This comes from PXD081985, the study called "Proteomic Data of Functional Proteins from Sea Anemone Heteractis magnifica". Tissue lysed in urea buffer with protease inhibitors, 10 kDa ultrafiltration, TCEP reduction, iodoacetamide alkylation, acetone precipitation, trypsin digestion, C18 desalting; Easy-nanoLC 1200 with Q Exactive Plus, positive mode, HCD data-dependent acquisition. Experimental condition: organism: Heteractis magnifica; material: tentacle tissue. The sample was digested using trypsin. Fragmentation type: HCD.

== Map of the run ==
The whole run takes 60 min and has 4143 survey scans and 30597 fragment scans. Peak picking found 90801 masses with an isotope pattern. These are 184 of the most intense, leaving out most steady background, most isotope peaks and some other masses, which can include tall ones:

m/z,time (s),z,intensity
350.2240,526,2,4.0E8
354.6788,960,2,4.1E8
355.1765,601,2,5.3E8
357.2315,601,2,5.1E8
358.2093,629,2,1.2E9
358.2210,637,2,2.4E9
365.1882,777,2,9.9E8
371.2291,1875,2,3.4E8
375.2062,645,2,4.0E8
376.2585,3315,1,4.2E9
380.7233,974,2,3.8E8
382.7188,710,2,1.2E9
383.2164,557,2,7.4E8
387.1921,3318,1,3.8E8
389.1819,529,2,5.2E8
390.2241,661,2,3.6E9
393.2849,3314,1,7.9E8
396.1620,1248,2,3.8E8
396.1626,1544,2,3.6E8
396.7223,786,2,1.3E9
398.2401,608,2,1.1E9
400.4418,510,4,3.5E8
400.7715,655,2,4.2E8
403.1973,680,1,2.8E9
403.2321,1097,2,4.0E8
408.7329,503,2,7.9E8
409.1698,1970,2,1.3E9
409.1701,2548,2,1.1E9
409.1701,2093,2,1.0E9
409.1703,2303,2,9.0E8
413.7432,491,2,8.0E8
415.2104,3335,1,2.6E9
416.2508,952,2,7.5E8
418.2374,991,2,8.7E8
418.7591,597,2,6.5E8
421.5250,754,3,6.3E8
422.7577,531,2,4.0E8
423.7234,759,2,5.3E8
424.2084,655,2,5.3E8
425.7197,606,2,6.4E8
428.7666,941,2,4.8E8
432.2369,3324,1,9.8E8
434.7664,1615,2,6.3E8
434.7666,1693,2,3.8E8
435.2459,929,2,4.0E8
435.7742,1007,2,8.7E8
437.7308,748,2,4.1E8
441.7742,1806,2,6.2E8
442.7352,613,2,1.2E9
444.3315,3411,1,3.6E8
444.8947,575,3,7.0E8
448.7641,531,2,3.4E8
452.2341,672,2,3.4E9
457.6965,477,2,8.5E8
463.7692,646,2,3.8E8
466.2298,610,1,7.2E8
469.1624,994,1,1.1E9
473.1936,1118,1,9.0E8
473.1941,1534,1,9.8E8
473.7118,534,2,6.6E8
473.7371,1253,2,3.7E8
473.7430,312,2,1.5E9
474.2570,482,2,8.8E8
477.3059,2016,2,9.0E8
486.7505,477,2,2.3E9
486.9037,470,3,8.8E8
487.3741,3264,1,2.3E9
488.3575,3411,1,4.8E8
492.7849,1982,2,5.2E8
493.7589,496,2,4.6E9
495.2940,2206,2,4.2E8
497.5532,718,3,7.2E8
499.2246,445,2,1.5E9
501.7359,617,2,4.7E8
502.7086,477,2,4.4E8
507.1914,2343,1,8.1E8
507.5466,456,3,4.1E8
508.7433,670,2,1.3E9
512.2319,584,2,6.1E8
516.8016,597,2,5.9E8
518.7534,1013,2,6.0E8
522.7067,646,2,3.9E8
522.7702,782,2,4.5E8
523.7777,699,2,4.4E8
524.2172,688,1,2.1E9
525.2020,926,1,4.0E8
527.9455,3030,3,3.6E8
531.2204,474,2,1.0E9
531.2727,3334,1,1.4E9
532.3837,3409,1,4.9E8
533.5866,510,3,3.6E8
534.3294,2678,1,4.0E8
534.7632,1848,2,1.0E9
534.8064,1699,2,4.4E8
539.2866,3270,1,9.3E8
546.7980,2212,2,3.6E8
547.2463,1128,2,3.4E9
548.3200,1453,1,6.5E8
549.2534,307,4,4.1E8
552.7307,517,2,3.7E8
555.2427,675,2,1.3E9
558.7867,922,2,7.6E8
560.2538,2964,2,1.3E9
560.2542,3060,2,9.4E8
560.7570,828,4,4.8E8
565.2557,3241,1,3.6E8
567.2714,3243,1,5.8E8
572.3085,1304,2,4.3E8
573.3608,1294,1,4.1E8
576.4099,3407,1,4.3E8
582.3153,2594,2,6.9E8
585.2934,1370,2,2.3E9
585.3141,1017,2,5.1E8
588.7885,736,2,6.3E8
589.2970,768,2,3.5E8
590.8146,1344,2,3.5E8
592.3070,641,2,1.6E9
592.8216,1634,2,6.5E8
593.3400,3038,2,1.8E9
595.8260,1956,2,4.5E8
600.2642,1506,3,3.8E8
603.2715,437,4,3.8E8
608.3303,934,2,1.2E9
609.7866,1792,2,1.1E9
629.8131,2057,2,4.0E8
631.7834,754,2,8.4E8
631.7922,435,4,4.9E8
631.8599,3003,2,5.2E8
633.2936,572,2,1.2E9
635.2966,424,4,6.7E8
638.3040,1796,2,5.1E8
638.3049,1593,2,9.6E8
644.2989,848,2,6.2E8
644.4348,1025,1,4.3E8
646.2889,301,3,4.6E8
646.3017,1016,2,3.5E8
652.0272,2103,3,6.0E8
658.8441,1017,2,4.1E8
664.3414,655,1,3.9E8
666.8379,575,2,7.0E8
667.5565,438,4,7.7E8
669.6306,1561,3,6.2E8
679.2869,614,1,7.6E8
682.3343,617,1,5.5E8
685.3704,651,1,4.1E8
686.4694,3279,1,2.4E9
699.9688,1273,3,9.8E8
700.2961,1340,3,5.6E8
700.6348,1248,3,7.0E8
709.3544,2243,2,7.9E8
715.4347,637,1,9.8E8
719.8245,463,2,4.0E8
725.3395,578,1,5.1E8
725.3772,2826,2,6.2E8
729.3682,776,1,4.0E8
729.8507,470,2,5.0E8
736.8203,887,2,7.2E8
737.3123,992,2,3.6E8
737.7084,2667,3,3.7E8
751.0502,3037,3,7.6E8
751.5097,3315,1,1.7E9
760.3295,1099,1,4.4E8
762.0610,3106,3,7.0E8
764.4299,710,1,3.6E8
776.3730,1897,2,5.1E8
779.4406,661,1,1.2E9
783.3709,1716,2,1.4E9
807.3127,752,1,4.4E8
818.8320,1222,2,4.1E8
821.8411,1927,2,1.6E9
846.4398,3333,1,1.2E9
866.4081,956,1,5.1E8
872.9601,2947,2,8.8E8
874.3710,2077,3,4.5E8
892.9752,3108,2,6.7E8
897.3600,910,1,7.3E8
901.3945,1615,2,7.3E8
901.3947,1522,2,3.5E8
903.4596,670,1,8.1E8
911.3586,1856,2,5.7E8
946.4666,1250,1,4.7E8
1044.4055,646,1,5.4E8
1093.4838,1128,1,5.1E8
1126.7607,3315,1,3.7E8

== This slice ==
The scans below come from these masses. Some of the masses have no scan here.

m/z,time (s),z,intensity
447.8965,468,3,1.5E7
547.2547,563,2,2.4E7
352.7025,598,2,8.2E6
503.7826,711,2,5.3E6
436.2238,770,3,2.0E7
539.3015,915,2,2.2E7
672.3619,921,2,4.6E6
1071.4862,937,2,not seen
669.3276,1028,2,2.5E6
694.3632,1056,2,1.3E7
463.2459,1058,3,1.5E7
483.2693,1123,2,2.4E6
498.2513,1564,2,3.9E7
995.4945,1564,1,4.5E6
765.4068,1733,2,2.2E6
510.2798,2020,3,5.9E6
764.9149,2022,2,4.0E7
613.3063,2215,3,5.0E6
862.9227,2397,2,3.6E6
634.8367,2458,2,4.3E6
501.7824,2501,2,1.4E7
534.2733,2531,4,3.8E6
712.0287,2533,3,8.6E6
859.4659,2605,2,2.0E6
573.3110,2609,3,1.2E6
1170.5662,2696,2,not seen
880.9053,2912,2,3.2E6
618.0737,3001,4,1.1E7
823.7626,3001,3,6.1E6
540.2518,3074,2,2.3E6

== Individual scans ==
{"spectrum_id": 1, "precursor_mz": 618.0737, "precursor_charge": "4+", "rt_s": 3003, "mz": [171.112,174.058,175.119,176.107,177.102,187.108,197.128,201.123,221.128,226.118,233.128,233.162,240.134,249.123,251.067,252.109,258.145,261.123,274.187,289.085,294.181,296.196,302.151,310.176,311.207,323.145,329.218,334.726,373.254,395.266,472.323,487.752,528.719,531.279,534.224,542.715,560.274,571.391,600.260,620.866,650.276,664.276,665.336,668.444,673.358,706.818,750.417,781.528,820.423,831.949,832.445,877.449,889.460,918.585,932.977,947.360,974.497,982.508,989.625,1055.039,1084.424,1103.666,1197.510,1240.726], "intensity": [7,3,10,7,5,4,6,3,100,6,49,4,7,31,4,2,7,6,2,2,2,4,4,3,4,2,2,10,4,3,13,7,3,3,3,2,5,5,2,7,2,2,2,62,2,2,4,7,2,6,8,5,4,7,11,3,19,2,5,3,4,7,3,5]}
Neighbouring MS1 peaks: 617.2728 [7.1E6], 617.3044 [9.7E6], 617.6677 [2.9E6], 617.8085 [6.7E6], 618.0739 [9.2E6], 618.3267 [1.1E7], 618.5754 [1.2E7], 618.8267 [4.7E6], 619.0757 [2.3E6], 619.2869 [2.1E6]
Candidate: TFLGSVSDYC[Carbamidomethyl]VHNAHIPVVVVR
Est. probability: 99%
Assigned peaks: 171.112 [internal LG], 175.119 [y1], 187.108 [internal SV], 197.128 [internal PV], 221.128 [a2], 240.134 [internal LGS-H2O], 249.123 [b2], 252.109 [internal HN], 258.145 [internal LGS], 274.187 [y2], 296.196 [internal PVV], 323.145 [internal HNA], 334.726 [y6^2], 373.254 [y3], 395.266 [internal PVVV], 472.323 [y4], 571.391 [y5], 620.866 [y11^2], 668.444 [y6], 750.417 [y13^2], 781.528 [y7], 831.949 [y14^2], 832.445 [y14^2 iso1], 889.460 [y15^2], 918.585 [y8], 932.977 [y16^2], 982.508 [y17^2], 989.625 [y9], 1103.666 [y10], 1240.726 [y11]

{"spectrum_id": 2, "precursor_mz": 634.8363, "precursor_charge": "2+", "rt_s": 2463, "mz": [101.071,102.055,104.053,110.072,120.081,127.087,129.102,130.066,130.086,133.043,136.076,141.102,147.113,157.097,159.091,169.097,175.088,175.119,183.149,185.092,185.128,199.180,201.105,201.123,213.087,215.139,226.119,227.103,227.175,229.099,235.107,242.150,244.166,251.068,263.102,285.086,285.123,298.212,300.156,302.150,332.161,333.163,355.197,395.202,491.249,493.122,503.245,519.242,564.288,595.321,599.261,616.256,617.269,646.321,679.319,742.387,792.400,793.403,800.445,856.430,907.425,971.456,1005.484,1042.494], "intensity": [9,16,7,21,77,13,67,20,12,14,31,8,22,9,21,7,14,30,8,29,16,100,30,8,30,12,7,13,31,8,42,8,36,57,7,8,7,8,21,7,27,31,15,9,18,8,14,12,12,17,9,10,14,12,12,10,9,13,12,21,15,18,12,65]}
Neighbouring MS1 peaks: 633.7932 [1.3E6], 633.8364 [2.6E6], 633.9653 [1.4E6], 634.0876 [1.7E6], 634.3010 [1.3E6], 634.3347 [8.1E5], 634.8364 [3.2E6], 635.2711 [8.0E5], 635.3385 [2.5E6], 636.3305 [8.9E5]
Candidate: LIAN[Deamidated]NFSLGYR
Est. probability: 98%
Assigned peaks: 120.081 [F immonium], 136.076 [Y immonium], 175.119 [y1], 199.180 [a2], 227.175 [b2], 298.212 [b3], 300.156 [internal IAN[Deamidated]], 395.202 [y3], 595.321 [y5], 742.387 [y6], 856.430 [y7], 971.456 [y8], 1042.494 [y9]

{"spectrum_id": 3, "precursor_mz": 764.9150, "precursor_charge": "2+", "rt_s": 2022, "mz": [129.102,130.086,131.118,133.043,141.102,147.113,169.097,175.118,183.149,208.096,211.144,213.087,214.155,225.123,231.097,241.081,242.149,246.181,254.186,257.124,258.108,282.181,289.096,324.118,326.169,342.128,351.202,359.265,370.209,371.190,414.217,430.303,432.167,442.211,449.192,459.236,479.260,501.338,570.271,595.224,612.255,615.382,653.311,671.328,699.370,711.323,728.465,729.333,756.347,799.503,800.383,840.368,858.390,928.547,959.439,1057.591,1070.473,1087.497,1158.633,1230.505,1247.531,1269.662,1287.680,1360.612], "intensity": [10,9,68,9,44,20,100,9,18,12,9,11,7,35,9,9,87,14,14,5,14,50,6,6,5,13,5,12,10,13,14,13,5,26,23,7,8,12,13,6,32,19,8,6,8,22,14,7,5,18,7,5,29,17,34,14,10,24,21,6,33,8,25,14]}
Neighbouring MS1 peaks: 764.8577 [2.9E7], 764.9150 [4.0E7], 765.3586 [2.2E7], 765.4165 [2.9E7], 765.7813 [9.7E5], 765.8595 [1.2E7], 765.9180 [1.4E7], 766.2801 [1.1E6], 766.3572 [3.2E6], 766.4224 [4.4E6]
Candidate: LQETEEALNAALVK
Est. probability: 99%
Assigned peaks: 129.102 [y1-H2O], 130.086 [y1-NH3], 147.113 [y1], 214.155 [a2], 225.123 [b2-NH3], 242.149 [b2], 246.181 [y2], 257.124 [internal NAA], 359.265 [y3], 370.209 [internal ALNA], 371.190 [b3], 430.303 [y4], 501.338 [y5], 615.382 [y6], 699.370 [y13-H2O^2], 728.465 [y7], 799.503 [y8], 928.547 [y9], 1057.591 [y10], 1158.633 [y11], 1269.662 [y12-H2O], 1287.680 [y12]

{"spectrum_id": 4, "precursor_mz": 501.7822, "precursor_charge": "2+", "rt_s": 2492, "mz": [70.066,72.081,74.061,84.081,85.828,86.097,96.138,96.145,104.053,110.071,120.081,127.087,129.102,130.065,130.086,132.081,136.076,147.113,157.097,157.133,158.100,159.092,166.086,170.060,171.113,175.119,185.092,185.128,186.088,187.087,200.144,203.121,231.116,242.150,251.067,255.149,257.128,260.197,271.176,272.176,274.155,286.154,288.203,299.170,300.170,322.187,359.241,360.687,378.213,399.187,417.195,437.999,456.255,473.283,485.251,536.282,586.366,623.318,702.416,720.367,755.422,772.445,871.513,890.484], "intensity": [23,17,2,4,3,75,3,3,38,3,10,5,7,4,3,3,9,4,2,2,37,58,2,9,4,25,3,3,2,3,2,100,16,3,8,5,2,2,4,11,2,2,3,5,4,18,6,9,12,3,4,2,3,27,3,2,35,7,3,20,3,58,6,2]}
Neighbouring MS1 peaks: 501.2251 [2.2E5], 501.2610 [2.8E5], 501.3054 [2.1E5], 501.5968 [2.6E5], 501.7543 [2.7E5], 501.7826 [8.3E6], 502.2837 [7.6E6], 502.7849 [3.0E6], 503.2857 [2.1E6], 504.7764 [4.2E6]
Candidate: MVWLNAIR
Est. probability: 99%
Assigned peaks: 72.081 [V immonium], 86.097 [L/I immonium], 104.053 [M immonium], 157.133 [internal AI-CO], 159.092 [W immonium], 175.119 [y1], 185.128 [internal AI], 186.088 [internal NA], 203.121 [a2], 231.116 [b2], 271.176 [y2-NH3], 272.176 [internal WL-CO], 286.154 [internal VW], 288.203 [y2], 299.170 [internal LNA], 300.170 [internal WL], 359.241 [y3], 378.213 [y6-NH3^2], 399.187 [b3-H2O], 417.195 [b3], 456.255 [y4-NH3], 473.283 [y4], 485.251 [internal WLNA], 586.366 [y5], 755.422 [y6-NH3], 772.445 [y6], 871.513 [y7]

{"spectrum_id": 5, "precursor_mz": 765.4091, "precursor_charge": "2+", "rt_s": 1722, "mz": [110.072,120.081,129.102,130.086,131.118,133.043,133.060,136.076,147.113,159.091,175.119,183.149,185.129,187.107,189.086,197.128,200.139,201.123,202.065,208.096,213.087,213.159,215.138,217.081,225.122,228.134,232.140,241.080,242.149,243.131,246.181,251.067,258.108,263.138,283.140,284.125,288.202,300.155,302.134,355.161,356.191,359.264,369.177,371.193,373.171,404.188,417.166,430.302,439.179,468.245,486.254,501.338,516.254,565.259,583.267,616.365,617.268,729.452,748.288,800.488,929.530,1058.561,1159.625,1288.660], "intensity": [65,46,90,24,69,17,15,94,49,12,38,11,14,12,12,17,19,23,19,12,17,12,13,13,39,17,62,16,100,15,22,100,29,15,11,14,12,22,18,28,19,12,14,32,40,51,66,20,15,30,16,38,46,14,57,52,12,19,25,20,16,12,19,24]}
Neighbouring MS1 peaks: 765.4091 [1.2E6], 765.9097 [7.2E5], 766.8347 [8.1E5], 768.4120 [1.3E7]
Relative to scan 3, the neutral mass is about 0.99 Da heavier. Shared peaks include scan 3's b2, b3, y1, y2, y3, y4 and y5. Moved by the same mass: that scan's y6 to 616.365, y7 to 729.452, y8 to 800.488, y9 to 929.530, y11 to 1159.625.
Candidate: LQETEEALN[Deamidated]AALVK
Est. probability: 99%
Assigned peaks: 129.102 [y1-H2O], 130.086 [y1-NH3], 147.113 [y1], 225.122 [b2-NH3], 242.149 [b2], 246.181 [y2], 258.108 [internal N[Deamidated]AA], 300.155 [internal ALN[Deamidated]], 359.264 [y3], 371.193 [b3], 430.302 [y4], 501.338 [y5], 583.267 [b5-H2O], 616.365 [y6], 729.452 [y7], 800.488 [y8], 929.530 [y9], 1159.625 [y11], 1288.660 [y12]

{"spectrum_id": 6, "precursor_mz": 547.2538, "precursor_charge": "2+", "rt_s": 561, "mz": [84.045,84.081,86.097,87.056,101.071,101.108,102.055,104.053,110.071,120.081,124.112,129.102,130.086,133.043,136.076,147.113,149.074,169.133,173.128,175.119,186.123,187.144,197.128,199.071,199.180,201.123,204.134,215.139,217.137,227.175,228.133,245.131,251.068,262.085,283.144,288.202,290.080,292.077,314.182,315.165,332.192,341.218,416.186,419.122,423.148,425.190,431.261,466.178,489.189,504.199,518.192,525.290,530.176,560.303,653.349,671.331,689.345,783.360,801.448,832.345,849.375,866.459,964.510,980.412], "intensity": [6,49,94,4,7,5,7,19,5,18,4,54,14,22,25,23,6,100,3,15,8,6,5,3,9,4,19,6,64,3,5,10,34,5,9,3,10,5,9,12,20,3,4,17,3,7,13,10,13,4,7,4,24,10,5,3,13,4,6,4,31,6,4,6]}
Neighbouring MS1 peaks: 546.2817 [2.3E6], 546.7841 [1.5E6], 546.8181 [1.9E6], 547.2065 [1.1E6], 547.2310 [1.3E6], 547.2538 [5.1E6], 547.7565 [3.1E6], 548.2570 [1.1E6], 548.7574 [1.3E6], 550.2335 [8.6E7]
Candidate: no reliable match

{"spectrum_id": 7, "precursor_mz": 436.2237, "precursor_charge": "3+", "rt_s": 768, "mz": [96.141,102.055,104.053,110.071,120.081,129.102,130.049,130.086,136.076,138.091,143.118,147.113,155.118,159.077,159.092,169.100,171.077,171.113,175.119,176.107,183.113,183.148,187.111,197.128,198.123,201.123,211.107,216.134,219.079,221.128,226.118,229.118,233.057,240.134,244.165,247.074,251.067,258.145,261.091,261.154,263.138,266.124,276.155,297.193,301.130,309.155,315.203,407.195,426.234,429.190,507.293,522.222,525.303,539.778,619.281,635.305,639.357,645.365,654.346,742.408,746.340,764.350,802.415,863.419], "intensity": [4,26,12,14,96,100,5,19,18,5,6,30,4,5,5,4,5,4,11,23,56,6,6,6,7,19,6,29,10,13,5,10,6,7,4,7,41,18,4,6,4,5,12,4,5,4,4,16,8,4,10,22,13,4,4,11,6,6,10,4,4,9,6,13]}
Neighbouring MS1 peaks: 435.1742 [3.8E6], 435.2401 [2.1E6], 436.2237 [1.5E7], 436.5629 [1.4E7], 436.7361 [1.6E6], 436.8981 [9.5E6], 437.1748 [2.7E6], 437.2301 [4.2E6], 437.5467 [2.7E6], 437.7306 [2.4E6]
Candidate: EVSKVEIDMEK
Est. probability: 99%
Assigned peaks: 102.055 [a1], 104.053 [M immonium], 129.102 [y1-H2O], 130.086 [y1-NH3], 147.113 [y1], 201.123 [a2], 211.107 [b2-H2O], 229.118 [b2], 258.145 [y2-H2O], 276.155 [y2], 297.193 [internal VSK-H2O], 315.203 [internal VSK], 407.195 [y3], 426.234 [b4-H2O], 522.222 [y4], 525.303 [b5-H2O], 539.778 [y9^2], 635.305 [y5], 654.346 [b6-H2O], 746.340 [y6-H2O], 764.350 [y6], 863.419 [y7]

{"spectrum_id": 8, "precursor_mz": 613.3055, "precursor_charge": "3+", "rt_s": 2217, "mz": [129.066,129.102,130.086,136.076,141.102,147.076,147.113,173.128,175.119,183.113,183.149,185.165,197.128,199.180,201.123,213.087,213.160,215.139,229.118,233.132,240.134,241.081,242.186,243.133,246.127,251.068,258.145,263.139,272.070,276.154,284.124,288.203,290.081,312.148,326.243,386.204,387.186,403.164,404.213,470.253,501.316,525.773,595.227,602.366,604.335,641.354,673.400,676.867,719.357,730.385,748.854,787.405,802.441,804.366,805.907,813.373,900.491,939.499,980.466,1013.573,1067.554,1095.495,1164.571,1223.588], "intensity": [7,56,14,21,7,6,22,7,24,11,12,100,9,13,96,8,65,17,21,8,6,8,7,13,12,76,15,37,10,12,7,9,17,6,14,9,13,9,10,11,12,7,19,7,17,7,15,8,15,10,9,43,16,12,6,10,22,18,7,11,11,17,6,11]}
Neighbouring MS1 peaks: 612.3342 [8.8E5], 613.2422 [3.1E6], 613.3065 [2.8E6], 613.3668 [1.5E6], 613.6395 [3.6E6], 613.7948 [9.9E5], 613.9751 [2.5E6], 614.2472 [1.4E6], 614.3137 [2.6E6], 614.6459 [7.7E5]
Candidate: VLEC[Carbamidomethyl]LKDNFDSLQEK
Est. probability: 99%
Assigned peaks: 129.102 [y1-H2O], 130.086 [y1-NH3], 147.113 [y1], 185.165 [a2], 213.160 [b2], 258.145 [y2-H2O], 276.154 [y2], 386.204 [y3-H2O], 387.186 [y3-NH3], 403.164 [internal LEC[Carbamidomethyl]], 404.213 [y3], 604.335 [y5], 719.357 [y6], 748.854 [y12^2], 804.366 [y13-H2O^2], 813.373 [y13^2], 980.466 [y8], 1095.495 [y9], 1223.588 [y10]

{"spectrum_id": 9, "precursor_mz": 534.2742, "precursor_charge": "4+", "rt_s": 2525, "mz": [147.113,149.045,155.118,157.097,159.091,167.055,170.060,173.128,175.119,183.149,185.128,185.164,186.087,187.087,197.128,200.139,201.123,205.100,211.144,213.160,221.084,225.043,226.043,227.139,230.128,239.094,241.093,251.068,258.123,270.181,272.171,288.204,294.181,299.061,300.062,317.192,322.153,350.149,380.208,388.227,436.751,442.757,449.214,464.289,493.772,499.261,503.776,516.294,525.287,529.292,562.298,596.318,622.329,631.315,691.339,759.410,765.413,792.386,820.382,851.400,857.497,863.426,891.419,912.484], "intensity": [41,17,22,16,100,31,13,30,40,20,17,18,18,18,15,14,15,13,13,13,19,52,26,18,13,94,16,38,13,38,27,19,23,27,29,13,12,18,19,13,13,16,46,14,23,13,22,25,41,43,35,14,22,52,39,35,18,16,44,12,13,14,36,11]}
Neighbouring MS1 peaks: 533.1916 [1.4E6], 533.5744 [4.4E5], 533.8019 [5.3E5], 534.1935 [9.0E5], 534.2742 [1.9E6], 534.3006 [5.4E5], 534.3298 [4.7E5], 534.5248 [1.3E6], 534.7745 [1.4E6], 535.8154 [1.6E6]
Candidate: RYELEEAWANLKDQAAAR
Est. probability: 99%
Assigned peaks: 159.091 [W immonium], 175.119 [y1], 317.192 [y3], 380.208 [y7^2], 388.227 [y4], 436.751 [y8^2], 449.214 [b3], 493.772 [y9^2], 499.261 [y5-NH3], 516.294 [y5], 529.292 [y10^2], 562.298 [b4], 622.329 [y11^2], 631.315 [y6], 691.339 [b5], 759.410 [y7], 792.386 [a6], 820.382 [b6], 863.426 [a7], 891.419 [b7]

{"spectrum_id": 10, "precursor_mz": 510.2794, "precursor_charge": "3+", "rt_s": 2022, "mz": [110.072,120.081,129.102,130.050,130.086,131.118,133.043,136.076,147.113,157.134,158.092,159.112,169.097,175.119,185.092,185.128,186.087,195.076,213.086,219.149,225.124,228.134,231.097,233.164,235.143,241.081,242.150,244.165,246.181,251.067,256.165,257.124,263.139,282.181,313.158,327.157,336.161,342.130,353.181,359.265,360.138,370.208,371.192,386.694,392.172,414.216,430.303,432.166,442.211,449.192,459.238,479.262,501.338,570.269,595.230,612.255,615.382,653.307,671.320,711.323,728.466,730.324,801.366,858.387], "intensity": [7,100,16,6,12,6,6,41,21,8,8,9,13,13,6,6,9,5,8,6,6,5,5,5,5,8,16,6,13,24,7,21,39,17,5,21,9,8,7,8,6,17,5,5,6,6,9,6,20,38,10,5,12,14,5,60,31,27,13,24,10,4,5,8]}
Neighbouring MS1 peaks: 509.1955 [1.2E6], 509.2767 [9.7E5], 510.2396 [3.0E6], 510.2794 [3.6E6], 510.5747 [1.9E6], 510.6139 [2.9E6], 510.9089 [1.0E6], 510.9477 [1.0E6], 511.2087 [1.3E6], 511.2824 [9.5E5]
The same neutral mass as scan 3, at another charge and at about the same time. Shared peaks include scan 3's b3, y1, y2, y3, y4, y5, y6 and y7.
Candidate: LQETEEALNAALVK
Est. probability: 99%
Assigned peaks: 129.102 [y1-H2O], 130.086 [y1-NH3], 147.113 [y1], 225.124 [b2-NH3], 242.150 [b2], 246.181 [y2], 353.181 [b3-H2O], 359.265 [y3], 371.192 [b3], 430.303 [y4], 501.338 [y5], 615.382 [y6], 728.466 [y7], 730.324 [b6], 801.366 [b7]

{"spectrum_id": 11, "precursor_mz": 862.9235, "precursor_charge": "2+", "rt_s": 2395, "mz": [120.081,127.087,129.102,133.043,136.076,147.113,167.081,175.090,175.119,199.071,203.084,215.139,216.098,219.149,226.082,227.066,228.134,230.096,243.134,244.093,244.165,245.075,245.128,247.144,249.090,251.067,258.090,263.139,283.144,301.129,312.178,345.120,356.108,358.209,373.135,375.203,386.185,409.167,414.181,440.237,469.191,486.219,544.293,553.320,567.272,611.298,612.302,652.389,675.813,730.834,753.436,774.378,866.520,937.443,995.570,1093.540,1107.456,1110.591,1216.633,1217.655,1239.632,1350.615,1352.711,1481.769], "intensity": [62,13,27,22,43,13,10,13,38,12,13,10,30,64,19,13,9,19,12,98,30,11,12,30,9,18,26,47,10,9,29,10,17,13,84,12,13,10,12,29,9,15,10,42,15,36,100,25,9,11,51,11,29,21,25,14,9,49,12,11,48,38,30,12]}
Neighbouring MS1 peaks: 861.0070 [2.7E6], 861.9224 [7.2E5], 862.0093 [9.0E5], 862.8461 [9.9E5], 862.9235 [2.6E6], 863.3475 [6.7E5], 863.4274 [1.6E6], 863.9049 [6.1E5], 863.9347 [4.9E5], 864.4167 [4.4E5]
Candidate: NEELEDELTVLQHR
Est. probability: 99%
Assigned peaks: 175.119 [y1], 215.139 [internal LT], 216.098 [a2], 226.082 [b2-H2O], 227.066 [b2-NH3], 243.134 [internal EL], 244.093 [b2], 245.075 [internal ED], 312.178 [y2], 356.108 [b3-NH3], 373.135 [b3], 440.237 [y3], 469.191 [b4-NH3], 486.219 [b4], 553.320 [y4], 652.389 [y5], 753.436 [y6], 866.520 [y7], 995.570 [y8], 1110.591 [y9], 1239.632 [y10], 1352.711 [y11], 1481.769 [y12]

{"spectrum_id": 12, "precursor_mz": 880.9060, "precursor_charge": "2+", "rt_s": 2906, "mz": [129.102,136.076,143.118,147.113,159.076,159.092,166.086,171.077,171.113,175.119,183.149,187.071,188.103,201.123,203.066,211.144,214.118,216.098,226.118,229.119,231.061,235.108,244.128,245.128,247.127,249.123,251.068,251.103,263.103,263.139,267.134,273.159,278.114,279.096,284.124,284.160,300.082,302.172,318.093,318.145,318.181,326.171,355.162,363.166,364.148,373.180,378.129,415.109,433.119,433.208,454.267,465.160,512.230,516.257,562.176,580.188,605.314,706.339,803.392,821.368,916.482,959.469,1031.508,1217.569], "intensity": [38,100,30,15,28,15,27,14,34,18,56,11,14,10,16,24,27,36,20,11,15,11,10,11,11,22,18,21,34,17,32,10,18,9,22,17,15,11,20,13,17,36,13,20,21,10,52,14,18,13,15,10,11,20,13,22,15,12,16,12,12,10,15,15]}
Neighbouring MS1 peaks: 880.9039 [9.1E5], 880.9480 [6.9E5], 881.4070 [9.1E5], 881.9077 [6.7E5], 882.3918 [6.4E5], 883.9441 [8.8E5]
Candidate: DAPIDKEGYLDYNTF
Est. probability: 85%
Assigned peaks: 136.076 [Y immonium], 159.076 [a2], 166.086 [y1], 187.071 [b2], 249.123 [y2-H2O], 267.134 [y2], 284.124 [b3], 326.171 [internal PID], 363.166 [y3-H2O], 364.148 [y3-NH3], 454.267 [internal PIDK], 512.230 [b5], 1217.569 [b11]

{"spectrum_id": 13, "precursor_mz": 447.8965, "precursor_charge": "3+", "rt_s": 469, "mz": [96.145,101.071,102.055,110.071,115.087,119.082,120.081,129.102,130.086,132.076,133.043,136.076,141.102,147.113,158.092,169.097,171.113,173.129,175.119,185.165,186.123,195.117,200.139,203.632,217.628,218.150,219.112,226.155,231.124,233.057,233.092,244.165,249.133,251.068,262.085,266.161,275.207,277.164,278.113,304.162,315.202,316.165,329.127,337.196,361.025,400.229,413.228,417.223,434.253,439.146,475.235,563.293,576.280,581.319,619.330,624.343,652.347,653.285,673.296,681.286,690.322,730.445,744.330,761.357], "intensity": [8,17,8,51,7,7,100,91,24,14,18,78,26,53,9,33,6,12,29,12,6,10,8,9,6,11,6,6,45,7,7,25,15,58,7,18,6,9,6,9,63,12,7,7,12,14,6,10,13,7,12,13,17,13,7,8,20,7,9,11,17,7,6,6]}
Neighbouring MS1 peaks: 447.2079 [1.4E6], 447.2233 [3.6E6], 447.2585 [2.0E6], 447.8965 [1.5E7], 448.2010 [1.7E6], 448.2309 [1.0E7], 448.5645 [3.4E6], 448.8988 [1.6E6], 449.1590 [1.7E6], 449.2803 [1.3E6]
Candidate: KHPAFANTC[Carbamidomethyl]PAK
Est. probability: 99%
Assigned peaks: 110.071 [H immonium], 120.081 [F immonium], 129.102 [y1-H2O], 130.086 [y1-NH3], 133.043 [C(cam) immonium], 147.113 [y1], 200.139 [y2-H2O], 217.628 [b4^2], 218.150 [y2], 249.133 [b2-NH3], 266.161 [b2], 315.202 [y3], 316.165 [internal PAF], 329.127 [internal C[Carbamidomethyl]PA], 417.223 [b4-NH3], 434.253 [b4], 475.235 [y4], 576.280 [y5], 581.319 [b5], 673.296 [y6-NH3], 690.322 [y6], 744.330 [y7-NH3], 761.357 [y7]

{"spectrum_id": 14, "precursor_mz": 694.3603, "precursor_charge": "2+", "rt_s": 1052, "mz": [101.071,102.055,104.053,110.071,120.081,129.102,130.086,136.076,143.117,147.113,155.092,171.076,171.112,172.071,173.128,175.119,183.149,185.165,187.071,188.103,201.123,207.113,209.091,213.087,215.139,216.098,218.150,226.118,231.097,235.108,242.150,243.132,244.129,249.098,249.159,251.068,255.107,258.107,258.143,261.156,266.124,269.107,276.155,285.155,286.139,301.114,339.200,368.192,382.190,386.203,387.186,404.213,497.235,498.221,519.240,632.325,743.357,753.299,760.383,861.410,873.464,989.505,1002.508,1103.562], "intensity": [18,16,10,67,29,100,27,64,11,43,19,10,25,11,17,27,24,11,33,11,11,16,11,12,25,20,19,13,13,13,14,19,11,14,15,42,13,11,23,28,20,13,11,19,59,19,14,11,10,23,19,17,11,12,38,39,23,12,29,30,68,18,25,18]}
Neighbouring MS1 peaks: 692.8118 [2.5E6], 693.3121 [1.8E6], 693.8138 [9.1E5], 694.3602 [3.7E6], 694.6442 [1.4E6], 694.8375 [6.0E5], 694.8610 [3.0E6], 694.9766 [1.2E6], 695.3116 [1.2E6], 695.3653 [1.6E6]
Candidate: LGNTELQLDQEK
Est. probability: 99%
Assigned peaks: 101.071 [Q immonium], 102.055 [E immonium], 129.102 [y1-H2O], 130.086 [y1-NH3], 143.117 [a2], 147.113 [y1], 171.112 [b2], 258.143 [y2-H2O], 276.155 [y2], 285.155 [b3], 368.192 [b4-H2O], 386.203 [b4], 387.186 [y3-NH3], 404.213 [y3], 497.235 [b5-H2O], 498.221 [b5-NH3], 519.240 [y4], 632.325 [y5], 743.357 [y6-NH3], 760.383 [y6], 873.464 [y7], 1002.508 [y8], 1103.562 [y9]

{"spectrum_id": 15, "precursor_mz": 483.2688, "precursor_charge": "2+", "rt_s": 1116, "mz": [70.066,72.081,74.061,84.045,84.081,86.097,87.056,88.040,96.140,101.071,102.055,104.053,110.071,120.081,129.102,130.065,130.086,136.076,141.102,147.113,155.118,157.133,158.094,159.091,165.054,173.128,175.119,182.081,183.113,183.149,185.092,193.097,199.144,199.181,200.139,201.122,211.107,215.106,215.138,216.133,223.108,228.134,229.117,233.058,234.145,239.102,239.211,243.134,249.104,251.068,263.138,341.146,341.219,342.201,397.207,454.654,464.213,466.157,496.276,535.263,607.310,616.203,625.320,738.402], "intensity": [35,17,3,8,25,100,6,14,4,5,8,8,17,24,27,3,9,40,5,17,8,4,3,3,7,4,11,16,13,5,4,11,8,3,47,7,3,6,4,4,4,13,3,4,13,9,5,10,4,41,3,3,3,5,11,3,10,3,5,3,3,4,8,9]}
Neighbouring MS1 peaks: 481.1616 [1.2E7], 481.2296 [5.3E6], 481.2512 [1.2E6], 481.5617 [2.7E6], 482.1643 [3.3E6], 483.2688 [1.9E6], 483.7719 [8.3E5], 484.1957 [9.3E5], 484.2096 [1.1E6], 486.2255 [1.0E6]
Candidate: NLIDIYSK
Est. probability: 30%
Could also be: NLLDIYSK, probability 30%; NLLDLYSK, probability 30%
Assigned peaks (top candidate): 84.081 [K-NH3 immonium], 86.097 [L/I immonium], 87.056 [a1], 88.040 [D immonium], 129.102 [y1-H2O], 130.086 [y1-NH3], 136.076 [Y immonium], 147.113 [y1], 200.139 [a2], 211.107 [b2-NH3], 216.133 [y2-H2O], 228.134 [b2], 234.145 [y2], 341.219 [b3], 342.201 [internal LID], 397.207 [y3], 607.310 [y5-H2O], 625.320 [y5], 738.402 [y6]

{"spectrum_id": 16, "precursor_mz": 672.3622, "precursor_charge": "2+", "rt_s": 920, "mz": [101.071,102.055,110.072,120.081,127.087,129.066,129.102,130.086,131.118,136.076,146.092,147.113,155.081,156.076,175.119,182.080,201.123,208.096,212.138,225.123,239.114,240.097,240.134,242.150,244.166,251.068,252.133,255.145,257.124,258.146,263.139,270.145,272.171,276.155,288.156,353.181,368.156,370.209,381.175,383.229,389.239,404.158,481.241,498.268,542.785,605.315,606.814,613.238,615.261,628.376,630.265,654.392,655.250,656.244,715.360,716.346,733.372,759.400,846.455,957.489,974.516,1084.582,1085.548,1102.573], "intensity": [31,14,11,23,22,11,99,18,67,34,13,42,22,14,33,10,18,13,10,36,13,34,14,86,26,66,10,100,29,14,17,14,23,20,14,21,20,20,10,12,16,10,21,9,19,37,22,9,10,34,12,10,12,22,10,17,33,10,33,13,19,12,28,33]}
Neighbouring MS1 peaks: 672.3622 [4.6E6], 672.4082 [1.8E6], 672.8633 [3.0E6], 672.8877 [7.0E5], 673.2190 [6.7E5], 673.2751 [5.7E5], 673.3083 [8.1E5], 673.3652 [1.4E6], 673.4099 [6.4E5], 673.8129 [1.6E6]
Candidate: IQQQIQSELEK
Est. probability: 99%
Assigned peaks: 101.071 [Q immonium], 102.055 [E immonium], 129.102 [y1-H2O], 130.086 [y1-NH3], 147.113 [y1], 225.123 [b2-NH3], 242.150 [b2], 258.146 [y2-H2O], 276.155 [y2], 353.181 [b3-NH3], 370.209 [b3], 389.239 [y3], 481.241 [b4-NH3], 498.268 [b4], 542.785 [y9-H2O^2], 605.315 [y5], 606.814 [y10-H2O^2], 715.360 [y6-H2O], 716.346 [y6-NH3], 733.372 [y6], 846.455 [y7], 957.489 [y8-NH3], 974.516 [y8], 1085.548 [y9-NH3], 1102.573 [y9]

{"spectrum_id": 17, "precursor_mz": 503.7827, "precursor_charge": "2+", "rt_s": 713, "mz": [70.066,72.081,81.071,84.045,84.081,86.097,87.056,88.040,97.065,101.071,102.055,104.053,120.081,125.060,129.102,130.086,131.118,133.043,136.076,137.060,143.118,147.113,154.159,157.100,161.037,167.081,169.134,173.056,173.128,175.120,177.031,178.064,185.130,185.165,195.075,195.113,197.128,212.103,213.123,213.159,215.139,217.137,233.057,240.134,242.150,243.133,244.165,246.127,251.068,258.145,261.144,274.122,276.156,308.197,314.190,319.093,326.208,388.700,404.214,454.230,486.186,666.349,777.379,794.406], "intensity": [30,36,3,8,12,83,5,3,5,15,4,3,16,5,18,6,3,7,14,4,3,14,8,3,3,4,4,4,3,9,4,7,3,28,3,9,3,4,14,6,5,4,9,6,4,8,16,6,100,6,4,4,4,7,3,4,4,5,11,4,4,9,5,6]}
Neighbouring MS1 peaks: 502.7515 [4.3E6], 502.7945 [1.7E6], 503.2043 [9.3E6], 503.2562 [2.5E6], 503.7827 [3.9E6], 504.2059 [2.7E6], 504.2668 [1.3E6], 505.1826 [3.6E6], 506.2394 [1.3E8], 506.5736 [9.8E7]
Candidate: VLQYVGAEK
Est. probability: 95%
Assigned peaks: 72.081 [V immonium], 84.045 [E-H2O immonium], 84.081 [K-NH3 immonium], 86.097 [L/I immonium], 101.071 [Q immonium], 102.055 [E immonium], 129.102 [y1-H2O], 130.086 [y1-NH3], 136.076 [Y immonium], 147.113 [y1], 185.165 [a2], 213.159 [b2], 258.145 [y2-H2O], 276.156 [y2], 388.700 [y7-H2O^2], 404.214 [y4], 666.349 [y6], 777.379 [y7-NH3], 794.406 [y7]

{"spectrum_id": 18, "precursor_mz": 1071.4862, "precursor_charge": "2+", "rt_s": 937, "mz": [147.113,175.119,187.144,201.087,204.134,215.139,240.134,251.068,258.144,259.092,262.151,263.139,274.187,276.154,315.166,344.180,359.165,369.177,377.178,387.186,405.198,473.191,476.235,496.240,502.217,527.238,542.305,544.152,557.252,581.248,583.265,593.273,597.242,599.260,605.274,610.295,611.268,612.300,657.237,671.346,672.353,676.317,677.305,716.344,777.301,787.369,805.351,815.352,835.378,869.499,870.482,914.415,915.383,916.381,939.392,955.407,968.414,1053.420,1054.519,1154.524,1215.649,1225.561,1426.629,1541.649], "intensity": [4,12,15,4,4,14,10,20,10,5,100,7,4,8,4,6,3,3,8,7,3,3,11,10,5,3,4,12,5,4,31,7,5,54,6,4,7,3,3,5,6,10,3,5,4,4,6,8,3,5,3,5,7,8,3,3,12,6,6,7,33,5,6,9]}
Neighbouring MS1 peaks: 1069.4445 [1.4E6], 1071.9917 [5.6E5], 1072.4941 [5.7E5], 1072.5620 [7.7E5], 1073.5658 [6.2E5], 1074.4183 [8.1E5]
Candidate: TLEEKDSNASVYEAEAEEK
Est. probability: 99%
Assigned peaks: 147.113 [y1], 187.144 [a2], 215.139 [b2], 258.144 [y2-H2O], 276.154 [y2], 344.180 [b3], 387.186 [y3-H2O], 405.198 [y3], 476.235 [y4], 605.274 [y5], 676.317 [y6], 716.344 [b6], 805.351 [y7], 835.378 [y15^2], 955.407 [y17-H2O^2], 968.414 [y8], 1154.524 [y10], 1225.561 [y11], 1426.629 [y13], 1541.649 [y14]

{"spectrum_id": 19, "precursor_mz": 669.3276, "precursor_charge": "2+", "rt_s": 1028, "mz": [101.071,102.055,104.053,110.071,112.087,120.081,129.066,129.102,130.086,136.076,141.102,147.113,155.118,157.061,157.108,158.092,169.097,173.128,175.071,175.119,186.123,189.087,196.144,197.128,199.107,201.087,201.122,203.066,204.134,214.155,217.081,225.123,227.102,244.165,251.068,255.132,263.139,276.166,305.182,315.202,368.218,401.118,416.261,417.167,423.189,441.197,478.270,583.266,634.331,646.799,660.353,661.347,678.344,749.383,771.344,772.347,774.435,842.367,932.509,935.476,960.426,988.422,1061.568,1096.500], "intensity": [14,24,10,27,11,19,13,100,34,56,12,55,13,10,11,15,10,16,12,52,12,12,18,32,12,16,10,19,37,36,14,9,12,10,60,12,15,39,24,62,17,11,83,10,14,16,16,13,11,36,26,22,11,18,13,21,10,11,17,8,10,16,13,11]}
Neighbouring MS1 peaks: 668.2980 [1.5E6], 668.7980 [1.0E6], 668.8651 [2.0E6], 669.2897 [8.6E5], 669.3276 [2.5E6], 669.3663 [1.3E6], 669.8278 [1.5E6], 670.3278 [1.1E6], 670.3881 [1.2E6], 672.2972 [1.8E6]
Candidate: QIDTMAAEYPAK
Est. probability: 99%
Assigned peaks: 101.071 [a1], 102.055 [E immonium], 104.053 [M immonium], 129.102 [y1-H2O], 130.086 [y1-NH3], 136.076 [Y immonium], 147.113 [y1], 201.122 [y2-NH3], 214.155 [a2], 225.123 [b2-NH3], 315.202 [y3], 441.197 [b4-NH3], 478.270 [y4], 678.344 [y6], 749.383 [y7], 842.367 [b8-H2O], 1096.500 [y10]

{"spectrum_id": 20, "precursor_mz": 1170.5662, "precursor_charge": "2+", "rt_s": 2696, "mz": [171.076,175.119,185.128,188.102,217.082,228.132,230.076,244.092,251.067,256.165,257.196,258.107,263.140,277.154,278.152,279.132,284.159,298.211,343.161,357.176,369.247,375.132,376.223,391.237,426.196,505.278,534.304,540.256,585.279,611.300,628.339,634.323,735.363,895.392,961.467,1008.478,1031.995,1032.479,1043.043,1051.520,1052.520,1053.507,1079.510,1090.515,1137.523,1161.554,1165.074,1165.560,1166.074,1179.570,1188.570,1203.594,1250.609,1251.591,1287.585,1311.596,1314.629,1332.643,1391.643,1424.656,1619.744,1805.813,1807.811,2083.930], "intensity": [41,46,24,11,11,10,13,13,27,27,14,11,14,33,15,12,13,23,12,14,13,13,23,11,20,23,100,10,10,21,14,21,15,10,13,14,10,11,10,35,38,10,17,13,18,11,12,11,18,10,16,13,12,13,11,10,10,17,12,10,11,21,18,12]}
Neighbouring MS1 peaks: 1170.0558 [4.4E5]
Candidate: KKFESDC[Carbamidomethyl]IELENNVENLMK
Est. probability: 99%
Assigned peaks: 257.196 [b2], 278.152 [y2], 343.161 [internal NVE], 357.176 [internal LEN], 391.237 [y3], 505.278 [y4], 634.323 [y5], 735.363 [b6], 895.392 [b7], 961.467 [y8], 1008.478 [b8], 1031.995 [b17^2], 1090.515 [y9], 1137.523 [b9], 1161.554 [precursor-H2O^2], 1203.594 [y10], 1250.609 [b10], 1314.629 [y11-H2O], 1332.643 [y11], 1807.811 [y15], 2083.930 [y17]

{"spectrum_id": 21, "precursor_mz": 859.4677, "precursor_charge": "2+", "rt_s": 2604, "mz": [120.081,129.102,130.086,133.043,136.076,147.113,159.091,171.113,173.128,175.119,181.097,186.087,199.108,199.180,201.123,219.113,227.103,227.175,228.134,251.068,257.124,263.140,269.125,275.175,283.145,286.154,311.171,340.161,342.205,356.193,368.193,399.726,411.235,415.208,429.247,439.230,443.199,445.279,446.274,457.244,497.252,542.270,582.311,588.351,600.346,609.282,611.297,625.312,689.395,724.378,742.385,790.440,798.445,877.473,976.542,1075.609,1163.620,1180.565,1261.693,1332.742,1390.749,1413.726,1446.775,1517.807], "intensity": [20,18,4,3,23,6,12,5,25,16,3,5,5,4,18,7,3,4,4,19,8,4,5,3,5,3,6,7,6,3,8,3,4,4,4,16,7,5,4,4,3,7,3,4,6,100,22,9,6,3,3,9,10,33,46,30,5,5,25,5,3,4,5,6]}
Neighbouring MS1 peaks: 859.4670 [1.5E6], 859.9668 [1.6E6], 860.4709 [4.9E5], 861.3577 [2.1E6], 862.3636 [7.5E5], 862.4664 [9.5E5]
Candidate: TVAGGAWVVSTTAAATVR
Est. probability: 99%
Assigned peaks: 159.091 [W immonium], 171.113 [internal VA], 173.128 [a2], 175.119 [y1], 186.087 [internal AGG], 201.123 [b2], 228.134 [internal VAG], 257.124 [internal AGGA], 286.154 [internal WV], 311.171 [b4-H2O], 368.193 [b5-H2O], 429.247 [y4-NH3], 439.230 [b6-H2O], 446.274 [y4], 457.244 [b6], 588.351 [y6], 625.312 [b7-H2O], 689.395 [y7], 724.378 [b8-H2O], 742.385 [b8], 790.440 [y8], 877.473 [y9], 976.542 [y10], 1075.609 [y11], 1261.693 [y12], 1332.742 [y13], 1446.775 [y15], 1517.807 [y16]

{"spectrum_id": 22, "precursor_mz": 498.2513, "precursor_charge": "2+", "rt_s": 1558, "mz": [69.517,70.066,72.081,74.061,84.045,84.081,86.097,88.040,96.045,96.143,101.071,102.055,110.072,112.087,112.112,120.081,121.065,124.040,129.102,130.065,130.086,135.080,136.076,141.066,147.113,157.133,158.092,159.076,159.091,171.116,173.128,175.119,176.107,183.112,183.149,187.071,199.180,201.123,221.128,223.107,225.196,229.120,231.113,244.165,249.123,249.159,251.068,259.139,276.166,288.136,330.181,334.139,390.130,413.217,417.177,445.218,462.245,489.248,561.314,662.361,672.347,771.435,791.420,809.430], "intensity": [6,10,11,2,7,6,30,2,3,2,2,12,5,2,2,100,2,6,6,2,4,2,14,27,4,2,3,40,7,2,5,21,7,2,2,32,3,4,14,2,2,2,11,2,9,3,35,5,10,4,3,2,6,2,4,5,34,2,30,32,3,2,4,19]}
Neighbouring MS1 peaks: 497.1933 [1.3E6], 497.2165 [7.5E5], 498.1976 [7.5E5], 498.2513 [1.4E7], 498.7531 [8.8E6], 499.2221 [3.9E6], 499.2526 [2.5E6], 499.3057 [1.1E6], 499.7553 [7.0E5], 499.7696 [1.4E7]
Candidate: GEFTVWTR
Est. probability: 99%
Assigned peaks: 72.081 [V immonium], 74.061 [T immonium], 84.045 [E-H2O immonium], 102.055 [E immonium], 112.087 [R-NH3 immonium], 120.081 [F immonium], 158.092 [y1-NH3], 159.076 [a2], 159.091 [W immonium], 173.128 [internal TV-CO], 175.119 [y1], 183.112 [internal TV-H2O], 187.071 [b2], 201.123 [internal TV], 221.128 [internal FT-CO], 231.113 [internal FT-H2O], 249.123 [internal FT], 259.139 [y2-NH3], 276.166 [y2], 288.136 [internal WT], 334.139 [b3], 417.177 [b4-H2O], 445.218 [y3-NH3], 462.245 [y3], 489.248 [precursor-H2O^2], 561.314 [y4], 662.361 [y5], 791.420 [y6-H2O], 809.430 [y6]

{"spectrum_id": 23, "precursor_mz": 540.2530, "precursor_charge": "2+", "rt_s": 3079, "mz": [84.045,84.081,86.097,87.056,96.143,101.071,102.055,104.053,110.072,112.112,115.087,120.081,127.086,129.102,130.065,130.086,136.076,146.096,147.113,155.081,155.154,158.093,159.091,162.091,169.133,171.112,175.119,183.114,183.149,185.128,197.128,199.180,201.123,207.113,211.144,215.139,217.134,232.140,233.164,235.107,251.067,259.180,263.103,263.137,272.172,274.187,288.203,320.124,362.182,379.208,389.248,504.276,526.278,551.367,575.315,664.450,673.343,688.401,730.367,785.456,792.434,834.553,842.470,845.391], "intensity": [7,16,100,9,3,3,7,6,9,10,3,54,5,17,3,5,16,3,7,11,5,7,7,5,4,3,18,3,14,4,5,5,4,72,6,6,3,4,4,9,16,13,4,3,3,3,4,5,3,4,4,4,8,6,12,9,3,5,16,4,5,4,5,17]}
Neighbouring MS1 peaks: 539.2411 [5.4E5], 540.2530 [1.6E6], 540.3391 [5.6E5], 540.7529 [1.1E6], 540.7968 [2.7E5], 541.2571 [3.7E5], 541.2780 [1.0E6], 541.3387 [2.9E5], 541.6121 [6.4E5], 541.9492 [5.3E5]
Candidate: SFDGFFFGR
Est. probability: 99%
Assigned peaks: 120.081 [F immonium], 158.093 [y1-NH3], 175.119 [y1], 207.113 [a2], 232.140 [y2], 235.107 [b2], 320.124 [internal FDG], 362.182 [y3-NH3], 379.208 [y3], 526.278 [y4], 673.343 [y5], 730.367 [y6], 845.391 [y7]

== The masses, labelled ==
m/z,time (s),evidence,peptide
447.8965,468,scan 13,KHPAFANTC[Carbamidomethyl]PAK
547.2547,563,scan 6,unlabelled
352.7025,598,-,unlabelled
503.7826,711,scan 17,VLQYVGAEK
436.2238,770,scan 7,EVSKVEIDMEK
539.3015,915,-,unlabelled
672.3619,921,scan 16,IQQQIQSELEK
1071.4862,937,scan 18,TLEEKDSNASVYEAEAEEK
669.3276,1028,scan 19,QIDTMAAEYPAK
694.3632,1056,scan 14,LGNTELQLDQEK
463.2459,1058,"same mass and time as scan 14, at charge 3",LGNTELQLDQEK
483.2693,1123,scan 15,NLIDIYSK (I or L uncertain)
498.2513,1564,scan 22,GEFTVWTR
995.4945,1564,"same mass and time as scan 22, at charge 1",GEFTVWTR
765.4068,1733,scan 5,LQETEEALN[Deamidated]AALVK
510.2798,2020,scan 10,LQETEEALNAALVK
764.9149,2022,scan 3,LQETEEALNAALVK
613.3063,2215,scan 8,VLEC[Carbamidomethyl]LKDNFDSLQEK
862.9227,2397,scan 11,NEELEDELTVLQHR
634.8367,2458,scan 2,LIAN[Deamidated]NFSLGYR
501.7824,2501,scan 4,MVWLNAIR
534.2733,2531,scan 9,RYELEEAWANLKDQAAAR
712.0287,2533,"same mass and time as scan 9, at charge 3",RYELEEAWANLKDQAAAR
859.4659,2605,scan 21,TVAGGAWVVSTTAAATVR
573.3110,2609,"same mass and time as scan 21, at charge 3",TVAGGAWVVSTTAAATVR
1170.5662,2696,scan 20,KKFESDC[Carbamidomethyl]IELENNVENLMK
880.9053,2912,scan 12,DAPIDKEGYLDYNTF
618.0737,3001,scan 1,TFLGSVSDYC[Carbamidomethyl]VHNAHIPVVVVR
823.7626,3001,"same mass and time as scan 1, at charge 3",TFLGSVSDYC[Carbamidomethyl]VHNAHIPVVVVR
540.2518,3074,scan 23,SFDGFFFGR